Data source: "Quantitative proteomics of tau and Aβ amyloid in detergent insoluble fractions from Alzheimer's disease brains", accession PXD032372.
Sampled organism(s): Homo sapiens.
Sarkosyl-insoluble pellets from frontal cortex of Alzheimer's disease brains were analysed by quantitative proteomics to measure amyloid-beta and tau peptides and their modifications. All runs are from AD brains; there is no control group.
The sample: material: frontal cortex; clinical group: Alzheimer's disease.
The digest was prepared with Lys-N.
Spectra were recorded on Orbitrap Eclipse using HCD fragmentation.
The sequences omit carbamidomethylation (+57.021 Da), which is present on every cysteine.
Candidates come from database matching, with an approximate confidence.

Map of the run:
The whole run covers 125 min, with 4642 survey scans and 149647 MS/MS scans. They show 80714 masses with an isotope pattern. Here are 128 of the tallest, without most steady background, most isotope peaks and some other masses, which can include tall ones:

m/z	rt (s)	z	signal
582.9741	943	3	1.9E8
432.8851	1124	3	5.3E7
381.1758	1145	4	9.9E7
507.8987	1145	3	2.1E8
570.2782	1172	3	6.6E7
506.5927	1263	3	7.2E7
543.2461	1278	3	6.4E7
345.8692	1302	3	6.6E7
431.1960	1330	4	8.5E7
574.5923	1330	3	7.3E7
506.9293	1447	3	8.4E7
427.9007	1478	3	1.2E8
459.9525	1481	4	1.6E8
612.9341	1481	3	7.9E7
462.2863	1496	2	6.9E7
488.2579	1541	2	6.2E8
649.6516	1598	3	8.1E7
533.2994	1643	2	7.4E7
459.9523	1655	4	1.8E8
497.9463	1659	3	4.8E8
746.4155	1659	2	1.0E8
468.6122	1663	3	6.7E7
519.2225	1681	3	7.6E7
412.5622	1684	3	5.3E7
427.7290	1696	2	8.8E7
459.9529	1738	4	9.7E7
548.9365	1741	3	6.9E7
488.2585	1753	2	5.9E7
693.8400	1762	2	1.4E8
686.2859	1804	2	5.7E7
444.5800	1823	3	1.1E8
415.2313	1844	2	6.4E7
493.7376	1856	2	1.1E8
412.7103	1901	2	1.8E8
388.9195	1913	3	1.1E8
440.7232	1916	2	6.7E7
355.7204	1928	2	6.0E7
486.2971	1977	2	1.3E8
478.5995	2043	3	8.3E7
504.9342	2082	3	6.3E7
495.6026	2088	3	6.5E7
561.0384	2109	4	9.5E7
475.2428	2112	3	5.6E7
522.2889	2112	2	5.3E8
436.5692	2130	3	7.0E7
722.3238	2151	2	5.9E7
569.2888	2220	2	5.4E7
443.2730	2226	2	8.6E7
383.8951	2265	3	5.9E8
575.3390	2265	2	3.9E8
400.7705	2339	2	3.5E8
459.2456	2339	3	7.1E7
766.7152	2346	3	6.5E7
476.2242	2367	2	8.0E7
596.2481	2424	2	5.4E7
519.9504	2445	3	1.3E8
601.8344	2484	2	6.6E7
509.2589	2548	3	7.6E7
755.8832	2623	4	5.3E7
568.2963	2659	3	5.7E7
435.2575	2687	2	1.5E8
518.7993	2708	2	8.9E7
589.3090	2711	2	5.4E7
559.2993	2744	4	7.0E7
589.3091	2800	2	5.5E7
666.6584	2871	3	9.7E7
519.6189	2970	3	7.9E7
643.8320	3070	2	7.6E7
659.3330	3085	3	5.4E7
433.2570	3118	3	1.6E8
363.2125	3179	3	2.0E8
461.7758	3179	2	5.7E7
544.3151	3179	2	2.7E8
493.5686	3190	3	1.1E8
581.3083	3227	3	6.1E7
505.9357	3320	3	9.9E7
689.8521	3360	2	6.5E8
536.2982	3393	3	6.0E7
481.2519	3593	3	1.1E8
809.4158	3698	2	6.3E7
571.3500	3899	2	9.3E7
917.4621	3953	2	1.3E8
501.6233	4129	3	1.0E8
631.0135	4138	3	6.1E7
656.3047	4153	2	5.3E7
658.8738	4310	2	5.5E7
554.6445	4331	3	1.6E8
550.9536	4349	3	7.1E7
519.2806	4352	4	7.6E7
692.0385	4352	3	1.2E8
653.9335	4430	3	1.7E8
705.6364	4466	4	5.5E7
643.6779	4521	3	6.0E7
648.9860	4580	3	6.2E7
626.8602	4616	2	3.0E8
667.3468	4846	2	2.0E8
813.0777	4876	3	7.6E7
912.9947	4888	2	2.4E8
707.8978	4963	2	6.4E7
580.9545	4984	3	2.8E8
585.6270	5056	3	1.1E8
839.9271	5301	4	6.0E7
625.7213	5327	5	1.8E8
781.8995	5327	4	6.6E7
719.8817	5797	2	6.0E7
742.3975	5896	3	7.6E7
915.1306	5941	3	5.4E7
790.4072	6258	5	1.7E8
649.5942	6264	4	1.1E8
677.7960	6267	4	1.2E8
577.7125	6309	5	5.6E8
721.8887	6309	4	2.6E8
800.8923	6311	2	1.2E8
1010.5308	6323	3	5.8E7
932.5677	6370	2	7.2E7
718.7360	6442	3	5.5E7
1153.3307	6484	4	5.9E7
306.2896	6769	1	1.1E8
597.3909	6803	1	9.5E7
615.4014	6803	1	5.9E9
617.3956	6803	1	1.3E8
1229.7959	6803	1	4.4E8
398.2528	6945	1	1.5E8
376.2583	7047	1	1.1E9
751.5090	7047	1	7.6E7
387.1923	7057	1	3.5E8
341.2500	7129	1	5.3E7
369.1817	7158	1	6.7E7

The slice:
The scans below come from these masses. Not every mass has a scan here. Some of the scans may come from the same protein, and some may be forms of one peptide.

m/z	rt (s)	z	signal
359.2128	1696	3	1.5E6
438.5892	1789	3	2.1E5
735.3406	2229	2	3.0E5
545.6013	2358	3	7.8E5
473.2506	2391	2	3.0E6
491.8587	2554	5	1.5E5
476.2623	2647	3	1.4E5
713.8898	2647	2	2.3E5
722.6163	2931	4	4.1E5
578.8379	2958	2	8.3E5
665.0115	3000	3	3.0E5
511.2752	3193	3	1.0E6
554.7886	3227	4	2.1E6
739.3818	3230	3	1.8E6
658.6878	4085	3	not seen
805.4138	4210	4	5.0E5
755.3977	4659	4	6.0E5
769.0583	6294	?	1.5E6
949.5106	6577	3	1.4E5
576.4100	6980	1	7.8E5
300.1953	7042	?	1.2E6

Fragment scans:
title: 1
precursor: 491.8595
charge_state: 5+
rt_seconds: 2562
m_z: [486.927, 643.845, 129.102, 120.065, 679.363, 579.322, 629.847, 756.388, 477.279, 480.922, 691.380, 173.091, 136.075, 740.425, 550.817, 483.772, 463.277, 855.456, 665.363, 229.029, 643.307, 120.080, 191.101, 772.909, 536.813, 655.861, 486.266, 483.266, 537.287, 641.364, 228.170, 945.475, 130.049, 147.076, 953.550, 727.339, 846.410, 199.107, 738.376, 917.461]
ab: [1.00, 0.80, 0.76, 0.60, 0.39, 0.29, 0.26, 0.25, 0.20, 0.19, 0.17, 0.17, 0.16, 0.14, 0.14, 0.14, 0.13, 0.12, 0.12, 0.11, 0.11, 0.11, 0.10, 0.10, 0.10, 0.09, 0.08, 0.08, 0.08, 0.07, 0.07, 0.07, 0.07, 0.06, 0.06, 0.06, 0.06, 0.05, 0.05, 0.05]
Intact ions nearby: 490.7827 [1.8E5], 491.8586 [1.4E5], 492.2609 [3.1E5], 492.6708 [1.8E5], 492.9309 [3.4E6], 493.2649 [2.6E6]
Candidate: KKLNIARNEQDAYAINSYTRS (prob. 90%)
Protein: Acetyl-CoA acetyltransferase, mitochondrial (ACAT1, P24752)
Interpreted peaks: 129.102 b2²⁺; 136.075 imm Y; 655.861 b11²⁺; 691.380 b12²⁺; 727.339 y6; 772.909 b13²⁺

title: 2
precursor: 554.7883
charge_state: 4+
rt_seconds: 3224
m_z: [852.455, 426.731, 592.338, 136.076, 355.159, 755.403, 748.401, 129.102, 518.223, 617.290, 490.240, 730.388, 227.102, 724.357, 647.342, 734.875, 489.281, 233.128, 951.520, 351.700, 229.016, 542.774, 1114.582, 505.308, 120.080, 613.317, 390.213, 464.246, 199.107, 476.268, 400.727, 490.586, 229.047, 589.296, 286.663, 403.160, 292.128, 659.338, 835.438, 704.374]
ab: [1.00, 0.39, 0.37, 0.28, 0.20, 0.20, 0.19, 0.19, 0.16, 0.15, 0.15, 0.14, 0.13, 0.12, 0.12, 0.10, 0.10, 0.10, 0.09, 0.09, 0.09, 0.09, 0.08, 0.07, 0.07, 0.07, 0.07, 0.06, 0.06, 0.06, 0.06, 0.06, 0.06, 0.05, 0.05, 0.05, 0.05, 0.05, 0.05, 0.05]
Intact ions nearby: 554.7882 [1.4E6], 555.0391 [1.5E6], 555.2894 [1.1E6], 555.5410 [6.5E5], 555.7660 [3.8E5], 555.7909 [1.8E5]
Candidate: KFNVTGTPEQYVPYSTTRK (prob. 99%)
Protein: NADH dehydrogenase [ubiquinone] 1 alpha subcomplex subunit 12 (NDUFA12, Q9UI09)
Interpreted peaks: 120.080 imm F; 129.102 y1-H2O; 136.076 imm Y; 199.107 internal TP; 227.102 internal PE; 286.663 b5-H2O²⁺; 292.128 internal QY; 355.159 internal PEQ; 390.213 b3; 426.731 y7²⁺; 476.268 y8²⁺; 489.281 b4; 505.308 y4; 518.223 internal PEQY; 542.774 b10-H2O²⁺; 592.338 y5; 613.317 y10-NH3²⁺; 617.290 internal PEQYV; 647.342 b6; 730.388 b7-H2O; 734.875 y12²⁺; 748.401 b7; 755.403 y6; 835.438 y7-NH3; 852.455 y7; 951.520 y8; 1114.582 y9

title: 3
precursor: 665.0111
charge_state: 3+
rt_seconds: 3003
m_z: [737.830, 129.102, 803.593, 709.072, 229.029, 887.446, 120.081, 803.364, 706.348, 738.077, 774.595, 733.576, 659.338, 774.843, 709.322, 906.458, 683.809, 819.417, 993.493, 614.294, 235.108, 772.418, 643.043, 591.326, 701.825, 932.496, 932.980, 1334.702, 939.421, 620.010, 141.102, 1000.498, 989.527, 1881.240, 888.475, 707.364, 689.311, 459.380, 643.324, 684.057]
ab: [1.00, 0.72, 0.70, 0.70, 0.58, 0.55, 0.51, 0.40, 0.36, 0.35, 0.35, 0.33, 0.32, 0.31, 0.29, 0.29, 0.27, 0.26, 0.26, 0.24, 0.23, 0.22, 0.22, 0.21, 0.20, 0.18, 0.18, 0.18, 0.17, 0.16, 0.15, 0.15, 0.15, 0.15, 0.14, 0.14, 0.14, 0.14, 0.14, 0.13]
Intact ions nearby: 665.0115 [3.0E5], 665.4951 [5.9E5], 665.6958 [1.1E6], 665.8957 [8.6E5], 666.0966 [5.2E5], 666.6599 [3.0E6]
Candidate: KNESTVLDLSSIDSSRKN (prob. 99%)
Protein: BTB/POZ domain-containing protein 8 (BTBD8, Q5XKL5)
Interpreted peaks: 591.326 y5; 659.338 b6; 689.311 y6-NH3; 706.348 y6; 772.418 b7; 819.417 y7; 887.446 b8; 906.458 y8; 932.980 y17²⁺; 993.493 y9; 1334.702 y12

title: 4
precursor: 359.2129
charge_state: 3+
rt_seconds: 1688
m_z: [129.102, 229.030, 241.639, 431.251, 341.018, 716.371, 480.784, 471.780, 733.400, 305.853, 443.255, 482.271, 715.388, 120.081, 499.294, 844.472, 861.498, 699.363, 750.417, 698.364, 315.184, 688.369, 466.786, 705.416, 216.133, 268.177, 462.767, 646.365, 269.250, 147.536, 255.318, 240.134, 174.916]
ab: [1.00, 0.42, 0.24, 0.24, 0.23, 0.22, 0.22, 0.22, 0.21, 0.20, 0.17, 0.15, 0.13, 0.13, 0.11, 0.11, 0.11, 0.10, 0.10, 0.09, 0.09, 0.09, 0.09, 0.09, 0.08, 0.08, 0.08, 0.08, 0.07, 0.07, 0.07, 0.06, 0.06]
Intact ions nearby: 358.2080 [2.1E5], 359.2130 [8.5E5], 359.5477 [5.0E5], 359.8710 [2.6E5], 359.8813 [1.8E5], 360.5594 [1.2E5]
Candidate: KRVDFSKVP (prob. 99%)
Protein: Acetyl-CoA acetyltransferase, mitochondrial (ACAT1, P24752)
Interpreted peaks: 120.081 imm F; 216.133 internal SK; 241.639 b4-NH3²⁺; 268.177 b2-NH3; 431.251 b7²⁺; 471.780 b8-H2O²⁺; 480.784 b8²⁺; 482.271 b4-NH3; 499.294 b4; 646.365 b5; 715.388 b6-H2O; 716.371 b6-NH3; 733.400 b6; 844.472 b7-NH3; 861.498 b7

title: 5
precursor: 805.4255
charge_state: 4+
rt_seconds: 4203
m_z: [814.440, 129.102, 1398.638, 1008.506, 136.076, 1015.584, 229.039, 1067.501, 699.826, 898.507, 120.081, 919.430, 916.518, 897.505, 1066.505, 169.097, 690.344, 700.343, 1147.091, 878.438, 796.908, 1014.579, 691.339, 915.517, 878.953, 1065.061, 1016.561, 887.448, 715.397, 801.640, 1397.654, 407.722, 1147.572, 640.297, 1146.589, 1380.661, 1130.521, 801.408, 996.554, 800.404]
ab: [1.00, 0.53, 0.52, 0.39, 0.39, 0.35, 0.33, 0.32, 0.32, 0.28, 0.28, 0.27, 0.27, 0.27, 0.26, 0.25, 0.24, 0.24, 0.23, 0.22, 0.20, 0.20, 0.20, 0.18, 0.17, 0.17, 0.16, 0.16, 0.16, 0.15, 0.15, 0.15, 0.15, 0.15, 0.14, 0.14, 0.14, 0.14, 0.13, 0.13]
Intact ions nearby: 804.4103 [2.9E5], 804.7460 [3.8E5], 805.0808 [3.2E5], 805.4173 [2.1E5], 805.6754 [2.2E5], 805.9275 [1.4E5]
Candidate: KRAASVRQNSATESAESIEIYIPEAQTRL (prob. 60%)
Protein: Isoform 2 of Disks large-associated protein 1 (DLGAP1, O14490-2) (or a close relative), if the peptide is right
Interpreted peaks: 136.076 imm Y; 407.722 y7²⁺; 814.440 y7; 878.438 b17-H2O²⁺; 887.448 b17²⁺; 1008.506 b19²⁺; 1065.061 b20²⁺; 1146.589 b21²⁺; 1147.091 b21²⁺ M+1

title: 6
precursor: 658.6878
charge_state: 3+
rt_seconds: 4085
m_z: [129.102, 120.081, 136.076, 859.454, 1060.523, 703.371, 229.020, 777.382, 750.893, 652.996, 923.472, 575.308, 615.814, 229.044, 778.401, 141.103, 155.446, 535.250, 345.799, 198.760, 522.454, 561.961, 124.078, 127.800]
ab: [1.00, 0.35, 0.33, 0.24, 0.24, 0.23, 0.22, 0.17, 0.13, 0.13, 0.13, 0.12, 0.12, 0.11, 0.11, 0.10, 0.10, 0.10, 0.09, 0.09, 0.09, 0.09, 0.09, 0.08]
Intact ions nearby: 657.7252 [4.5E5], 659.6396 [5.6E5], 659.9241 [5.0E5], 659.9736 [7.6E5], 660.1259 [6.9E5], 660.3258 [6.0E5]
Candidate: KQEISSLKDELQTALRD (prob. 90%)
Protein: Myosin phosphatase Rho-interacting protein (MPRIP, Q6WCQ1)
Interpreted peaks: 120.081 b2-H2O²⁺; 575.308 y5; 703.371 y6; 750.893 b13²⁺; 859.454 y15²⁺; 923.472 y16²⁺; 1060.523 y9

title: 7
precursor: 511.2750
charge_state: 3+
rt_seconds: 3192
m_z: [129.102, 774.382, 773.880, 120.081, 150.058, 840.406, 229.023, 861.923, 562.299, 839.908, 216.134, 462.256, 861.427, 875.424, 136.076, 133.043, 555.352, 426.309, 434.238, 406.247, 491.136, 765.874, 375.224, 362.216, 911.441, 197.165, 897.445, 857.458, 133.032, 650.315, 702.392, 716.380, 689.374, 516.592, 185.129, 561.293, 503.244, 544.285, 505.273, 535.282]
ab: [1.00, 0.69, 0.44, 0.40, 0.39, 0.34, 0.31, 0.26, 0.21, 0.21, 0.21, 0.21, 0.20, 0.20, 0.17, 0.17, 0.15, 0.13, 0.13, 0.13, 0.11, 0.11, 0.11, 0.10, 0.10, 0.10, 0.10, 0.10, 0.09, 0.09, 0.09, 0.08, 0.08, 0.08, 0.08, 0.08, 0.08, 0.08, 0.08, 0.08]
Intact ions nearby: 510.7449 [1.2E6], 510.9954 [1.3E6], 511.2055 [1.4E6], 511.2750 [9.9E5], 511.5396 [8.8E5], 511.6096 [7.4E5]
Candidate: KLALECQNISKLD (prob. 90%)
Protein: BTB/POZ domain-containing protein 8 (BTBD8, Q5XKL5)
Interpreted peaks: 133.043 imm C(cam); 375.224 y3; 426.309 b4; 462.256 y4; 505.273 precursor-H2O³⁺; 555.352 b5; 689.374 y6

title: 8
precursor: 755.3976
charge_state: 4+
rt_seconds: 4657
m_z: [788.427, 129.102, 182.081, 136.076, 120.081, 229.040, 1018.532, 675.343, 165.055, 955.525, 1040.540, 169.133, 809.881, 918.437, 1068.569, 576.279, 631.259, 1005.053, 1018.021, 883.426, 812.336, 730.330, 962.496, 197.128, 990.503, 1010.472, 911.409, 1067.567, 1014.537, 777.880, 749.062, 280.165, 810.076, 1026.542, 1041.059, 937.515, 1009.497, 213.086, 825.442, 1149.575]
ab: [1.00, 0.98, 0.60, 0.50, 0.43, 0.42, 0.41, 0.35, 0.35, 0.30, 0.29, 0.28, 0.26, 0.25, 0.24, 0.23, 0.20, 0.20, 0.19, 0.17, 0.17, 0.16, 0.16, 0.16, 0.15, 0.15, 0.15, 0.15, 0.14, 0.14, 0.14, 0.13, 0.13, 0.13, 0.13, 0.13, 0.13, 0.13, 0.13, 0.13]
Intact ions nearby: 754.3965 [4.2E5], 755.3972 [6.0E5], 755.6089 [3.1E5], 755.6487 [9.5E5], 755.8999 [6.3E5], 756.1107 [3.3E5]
Candidate: KFGNEVIPVTVTVKGQPDVVVKEDEEY (prob. 90%)
Protein: Acetyl-CoA acetyltransferase, mitochondrial (ACAT1, P24752)
Interpreted peaks: 120.081 imm F; 136.076 imm Y; 169.133 internal PV-CO; 182.081 y1; 197.128 internal PV; 213.086 internal PD; 576.279 b5; 675.343 b6; 788.427 b7; 812.336 y6; 911.409 y7; 955.525 b18²⁺; 1005.053 b19²⁺; 1009.497 y18-NH3²⁺; 1010.472 y8; 1018.021 y18²⁺; 1067.567 y19²⁺; 1068.569 b10-NH3

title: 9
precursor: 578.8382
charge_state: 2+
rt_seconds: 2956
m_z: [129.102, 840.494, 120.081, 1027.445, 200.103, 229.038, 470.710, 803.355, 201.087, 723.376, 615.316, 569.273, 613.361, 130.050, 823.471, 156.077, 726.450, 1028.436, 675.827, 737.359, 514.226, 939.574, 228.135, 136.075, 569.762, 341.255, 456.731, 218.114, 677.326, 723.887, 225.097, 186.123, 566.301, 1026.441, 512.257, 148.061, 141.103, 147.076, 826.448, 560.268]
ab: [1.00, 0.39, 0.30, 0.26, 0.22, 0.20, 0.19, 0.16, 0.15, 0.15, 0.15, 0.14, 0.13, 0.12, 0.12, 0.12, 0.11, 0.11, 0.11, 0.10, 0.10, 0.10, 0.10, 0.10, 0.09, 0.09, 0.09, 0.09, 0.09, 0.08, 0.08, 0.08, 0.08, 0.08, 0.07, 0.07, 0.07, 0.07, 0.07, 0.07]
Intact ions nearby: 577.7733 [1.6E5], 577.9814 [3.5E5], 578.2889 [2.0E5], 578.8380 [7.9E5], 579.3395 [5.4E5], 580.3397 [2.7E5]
Candidate: KVLTGNLNVQA (prob. 99%)
Protein: BTB/POZ domain-containing protein 8 (BTBD8, Q5XKL5)
Interpreted peaks: 200.103 y2-H2O; 201.087 y2-NH3; 218.114 y2; 341.255 b3; 613.361 b6; 726.450 b7; 823.471 b8-NH3; 840.494 b8; 939.574 b9

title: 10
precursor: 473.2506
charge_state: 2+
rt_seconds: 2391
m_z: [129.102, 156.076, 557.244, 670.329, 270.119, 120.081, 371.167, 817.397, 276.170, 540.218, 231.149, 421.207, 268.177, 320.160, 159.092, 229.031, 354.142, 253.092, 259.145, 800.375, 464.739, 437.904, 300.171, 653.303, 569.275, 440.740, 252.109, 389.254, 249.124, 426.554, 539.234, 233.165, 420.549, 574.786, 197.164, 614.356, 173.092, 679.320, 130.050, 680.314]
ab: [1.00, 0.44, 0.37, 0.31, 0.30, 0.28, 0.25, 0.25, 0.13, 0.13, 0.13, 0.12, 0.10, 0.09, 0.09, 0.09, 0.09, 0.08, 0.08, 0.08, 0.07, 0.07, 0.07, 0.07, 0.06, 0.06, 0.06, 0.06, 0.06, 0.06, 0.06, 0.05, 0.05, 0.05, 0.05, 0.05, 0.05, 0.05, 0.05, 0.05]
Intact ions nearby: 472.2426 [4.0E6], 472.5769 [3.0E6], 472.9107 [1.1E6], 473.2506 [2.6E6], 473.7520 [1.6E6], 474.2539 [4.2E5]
Candidate: KFIWTNH (prob. 99%)
Protein: NADH dehydrogenase [ubiquinone] 1 alpha subcomplex subunit 12 (NDUFA12, Q9UI09)
Interpreted peaks: 120.081 imm F; 156.076 y1; 159.092 imm W; 252.109 y2-H2O; 253.092 y2-NH3; 259.145 b2-NH3; 270.119 y2; 276.170 b2; 300.171 internal IW; 354.142 y3-NH3; 371.167 y3; 389.254 b3; 464.739 precursor-NH3²⁺; 539.234 y4-H2O; 540.218 y4-NH3; 557.244 y4; 653.303 y5-NH3; 670.329 y5; 800.375 y6-NH3; 817.397 y6

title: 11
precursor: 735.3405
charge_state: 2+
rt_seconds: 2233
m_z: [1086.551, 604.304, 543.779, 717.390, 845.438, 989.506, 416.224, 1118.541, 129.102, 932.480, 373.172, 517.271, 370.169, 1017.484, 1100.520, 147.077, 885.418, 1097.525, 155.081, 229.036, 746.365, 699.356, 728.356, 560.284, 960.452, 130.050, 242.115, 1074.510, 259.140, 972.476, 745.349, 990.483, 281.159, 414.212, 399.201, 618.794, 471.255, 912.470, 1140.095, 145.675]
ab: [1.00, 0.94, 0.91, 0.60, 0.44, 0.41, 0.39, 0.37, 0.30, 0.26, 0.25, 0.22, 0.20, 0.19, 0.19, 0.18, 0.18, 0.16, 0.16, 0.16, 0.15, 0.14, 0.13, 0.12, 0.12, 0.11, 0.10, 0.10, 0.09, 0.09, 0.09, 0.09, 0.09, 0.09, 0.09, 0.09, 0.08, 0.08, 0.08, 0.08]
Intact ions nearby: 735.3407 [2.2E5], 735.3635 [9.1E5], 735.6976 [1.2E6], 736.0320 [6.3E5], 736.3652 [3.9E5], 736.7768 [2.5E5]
Candidate: KQEAELGEPDPEQ (prob. 90%)
Protein: Myosin phosphatase Rho-interacting protein (MPRIP, Q6WCQ1)
Interpreted peaks: 130.050 y1-NH3; 147.077 y1; 373.172 y3; 699.356 b6; 885.418 b8; 1097.525 b10

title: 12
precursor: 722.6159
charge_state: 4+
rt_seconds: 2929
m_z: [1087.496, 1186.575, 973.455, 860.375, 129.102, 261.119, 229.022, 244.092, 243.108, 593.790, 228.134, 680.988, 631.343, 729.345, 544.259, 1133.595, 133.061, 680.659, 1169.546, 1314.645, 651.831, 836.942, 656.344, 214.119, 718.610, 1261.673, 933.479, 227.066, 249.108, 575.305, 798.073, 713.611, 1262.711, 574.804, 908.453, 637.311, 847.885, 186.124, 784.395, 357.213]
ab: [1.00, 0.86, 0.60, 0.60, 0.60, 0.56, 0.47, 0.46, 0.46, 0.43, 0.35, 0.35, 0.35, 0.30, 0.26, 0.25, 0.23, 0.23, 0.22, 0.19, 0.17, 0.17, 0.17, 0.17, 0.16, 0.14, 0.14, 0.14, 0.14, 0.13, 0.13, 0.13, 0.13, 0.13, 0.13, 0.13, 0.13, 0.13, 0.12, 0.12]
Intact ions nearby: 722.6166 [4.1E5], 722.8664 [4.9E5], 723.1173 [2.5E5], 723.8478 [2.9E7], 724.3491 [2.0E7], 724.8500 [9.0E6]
Candidate: KSLDSFRSQVLPQEGPVKESHSTTTE (prob. 60%)
Protein: BTB/POZ domain-containing protein 8 (BTBD8, Q5XKL5), if the peptide is right
Interpreted peaks: 249.108 y2; 574.804 b10²⁺; 575.305 b10²⁺ M+1; 631.343 b11²⁺; 836.942 b15²⁺; 1261.673 b11

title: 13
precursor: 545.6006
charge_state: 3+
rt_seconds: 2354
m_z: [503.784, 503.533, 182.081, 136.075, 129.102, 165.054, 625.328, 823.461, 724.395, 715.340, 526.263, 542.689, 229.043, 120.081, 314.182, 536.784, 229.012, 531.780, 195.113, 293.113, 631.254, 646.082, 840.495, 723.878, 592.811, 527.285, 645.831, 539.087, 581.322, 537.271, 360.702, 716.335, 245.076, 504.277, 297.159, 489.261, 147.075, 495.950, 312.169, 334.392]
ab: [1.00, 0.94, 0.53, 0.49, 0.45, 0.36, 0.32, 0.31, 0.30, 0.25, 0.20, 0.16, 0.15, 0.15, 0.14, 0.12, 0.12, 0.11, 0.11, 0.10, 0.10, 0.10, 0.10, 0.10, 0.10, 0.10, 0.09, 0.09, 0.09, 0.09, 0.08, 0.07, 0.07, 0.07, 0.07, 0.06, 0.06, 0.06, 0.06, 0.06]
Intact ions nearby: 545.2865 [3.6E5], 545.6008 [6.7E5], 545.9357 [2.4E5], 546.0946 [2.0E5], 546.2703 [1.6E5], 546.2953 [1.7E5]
Candidate: KGQPDVVVKEDEEY (prob. 90%)
Protein: Acetyl-CoA acetyltransferase, mitochondrial (ACAT1, P24752)
Interpreted peaks: 136.075 imm Y; 182.081 y1; 293.113 y2-H2O; 297.159 b3-NH3; 314.182 b3; 526.263 b5; 625.328 b6; 716.335 y12-H2O²⁺; 724.395 b7; 823.461 b8

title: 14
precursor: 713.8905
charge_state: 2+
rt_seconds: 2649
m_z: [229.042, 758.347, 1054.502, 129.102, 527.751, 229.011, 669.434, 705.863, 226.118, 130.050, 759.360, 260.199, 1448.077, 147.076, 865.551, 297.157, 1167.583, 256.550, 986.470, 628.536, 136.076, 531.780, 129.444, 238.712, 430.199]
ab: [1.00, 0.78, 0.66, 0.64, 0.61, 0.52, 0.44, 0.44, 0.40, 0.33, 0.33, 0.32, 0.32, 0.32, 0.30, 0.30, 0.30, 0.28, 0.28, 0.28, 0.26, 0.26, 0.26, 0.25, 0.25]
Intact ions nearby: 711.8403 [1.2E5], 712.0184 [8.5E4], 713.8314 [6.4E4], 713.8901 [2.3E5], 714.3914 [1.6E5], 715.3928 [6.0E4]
Candidate: KGCSEPVPQAILK (prob. 90%)
Protein: BTB/POZ domain-containing protein 8 (BTBD8, Q5XKL5)
Interpreted peaks: 129.102 y1-H2O; 260.199 y2; 297.157 internal PQA; 527.751 b10²⁺; 669.434 y6; 758.347 b7; 865.551 y8; 1054.502 b10; 1167.583 b11

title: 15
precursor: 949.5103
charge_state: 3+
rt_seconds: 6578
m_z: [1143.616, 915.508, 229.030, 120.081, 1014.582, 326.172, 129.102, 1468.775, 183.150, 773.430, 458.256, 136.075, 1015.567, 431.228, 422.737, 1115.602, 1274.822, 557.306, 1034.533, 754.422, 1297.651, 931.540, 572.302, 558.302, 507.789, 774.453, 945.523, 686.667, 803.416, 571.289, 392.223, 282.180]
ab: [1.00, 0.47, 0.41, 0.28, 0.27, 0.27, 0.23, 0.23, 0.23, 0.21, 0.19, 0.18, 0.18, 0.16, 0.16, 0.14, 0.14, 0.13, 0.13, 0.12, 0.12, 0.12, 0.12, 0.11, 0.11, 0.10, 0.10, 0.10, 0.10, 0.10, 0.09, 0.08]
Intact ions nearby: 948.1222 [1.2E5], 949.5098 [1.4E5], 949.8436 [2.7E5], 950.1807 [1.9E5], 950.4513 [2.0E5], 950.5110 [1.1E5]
Candidate: RIVAFADAAVEPIDFPIAPVYAASMVL (prob. 60%)
Protein: Acetyl-CoA acetyltransferase, mitochondrial (ACAT1, P24752), if the peptide is right
Interpreted peaks: 120.081 imm F; 136.075 imm Y; 282.180 internal PIA; 326.172 internal VEP; 422.737 b8²⁺; 431.228 y4-H2O; 458.256 b9²⁺; 507.789 b10²⁺; 773.430 b7; 915.508 b9; 1014.582 b10; 1143.616 b11; 1468.775 b14

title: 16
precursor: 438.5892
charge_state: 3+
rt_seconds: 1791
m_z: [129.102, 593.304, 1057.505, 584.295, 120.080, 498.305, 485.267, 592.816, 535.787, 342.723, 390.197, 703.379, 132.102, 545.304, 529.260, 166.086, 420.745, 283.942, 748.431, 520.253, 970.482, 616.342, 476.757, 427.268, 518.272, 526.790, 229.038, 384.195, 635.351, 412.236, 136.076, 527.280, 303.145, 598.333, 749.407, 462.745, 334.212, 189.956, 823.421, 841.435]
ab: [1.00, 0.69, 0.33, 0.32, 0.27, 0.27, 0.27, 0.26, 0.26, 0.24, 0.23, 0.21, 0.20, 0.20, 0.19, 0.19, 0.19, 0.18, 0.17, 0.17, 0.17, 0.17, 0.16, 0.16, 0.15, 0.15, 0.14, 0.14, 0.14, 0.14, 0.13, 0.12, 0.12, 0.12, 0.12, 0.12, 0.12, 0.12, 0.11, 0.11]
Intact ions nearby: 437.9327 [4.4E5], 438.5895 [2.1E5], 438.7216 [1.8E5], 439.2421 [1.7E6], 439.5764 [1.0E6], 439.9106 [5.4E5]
Candidate: KANIALSAGNVQK (prob. 90%)
Protein: a variant or close relative of BTB/POZ domain-containing protein 8 (BTBD8, Q5XKL5)
Interpreted peaks: 129.102 y1-H2O; 427.268 b4; 498.305 b5; 545.304 y5; 616.342 y6; 703.379 y7

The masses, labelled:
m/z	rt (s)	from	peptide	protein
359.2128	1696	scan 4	KRVDFSKVP	ACAT1
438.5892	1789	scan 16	KANIALSAGNVQK	a variant or close relative of BTBD8
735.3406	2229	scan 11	KQEAELGEPDPEQ	MPRIP
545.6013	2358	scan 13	KGQPDVVVKEDEEY	ACAT1
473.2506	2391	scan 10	KFIWTNH	NDUFA12
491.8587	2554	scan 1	KKLNIARNEQDAYAINSYTRS	ACAT1
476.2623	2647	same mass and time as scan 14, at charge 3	KGCSEPVPQAILK	BTBD8
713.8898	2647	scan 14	KGCSEPVPQAILK	BTBD8
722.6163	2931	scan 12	KSLDSFRSQVLPQEGPVKESHSTTTE (uncertain)	BTBD8, if the peptide is right
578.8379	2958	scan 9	KVLTGNLNVQA	BTBD8
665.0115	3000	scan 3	KNESTVLDLSSIDSSRKN	BTBD8
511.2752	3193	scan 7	KLALECQNISKLD	BTBD8
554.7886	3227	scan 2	KFNVTGTPEQYVPYSTTRK	NDUFA12
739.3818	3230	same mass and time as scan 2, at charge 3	KFNVTGTPEQYVPYSTTRK	NDUFA12
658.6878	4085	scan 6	KQEISSLKDELQTALRD	MPRIP
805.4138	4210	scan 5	KRAASVRQNSATESAESIEIYIPEAQTRL (uncertain)	DLGAP1 (or a close relative), if the peptide is right
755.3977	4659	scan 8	KFGNEVIPVTVTVKGQPDVVVKEDEEY	ACAT1
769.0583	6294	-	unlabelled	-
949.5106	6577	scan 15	RIVAFADAAVEPIDFPIAPVYAASMVL (uncertain)	ACAT1, if the peptide is right
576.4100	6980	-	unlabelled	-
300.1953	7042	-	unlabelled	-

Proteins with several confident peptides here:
- Scans 1, 4, 8 and 13: 4 peptides of Acetyl-CoA acetyltransferase, mitochondrial (ACAT1, P24752). These scans cover residues 202-222 and 230-265 of its 427 residues. Scan 15 may belong here too.
- Scans 2 and 10: 2 peptides of NADH dehydrogenase [ubiquinone] 1 alpha subcomplex subunit 12 (NDUFA12, Q9UI09). These scans cover residues 107-132 of its 145 residues.
- Scans 3, 7, 9, 14 and 16: 5 peptides of BTB/POZ domain-containing protein 8 (BTBD8, Q5XKL5) or of its close relatives. Scan 12 may belong here too.
- Scans 6 and 11: 2 peptides of Myosin phosphatase Rho-interacting protein (MPRIP, Q6WCQ1). These scans cover residues 514-526 and 917-933 of its 1025 residues.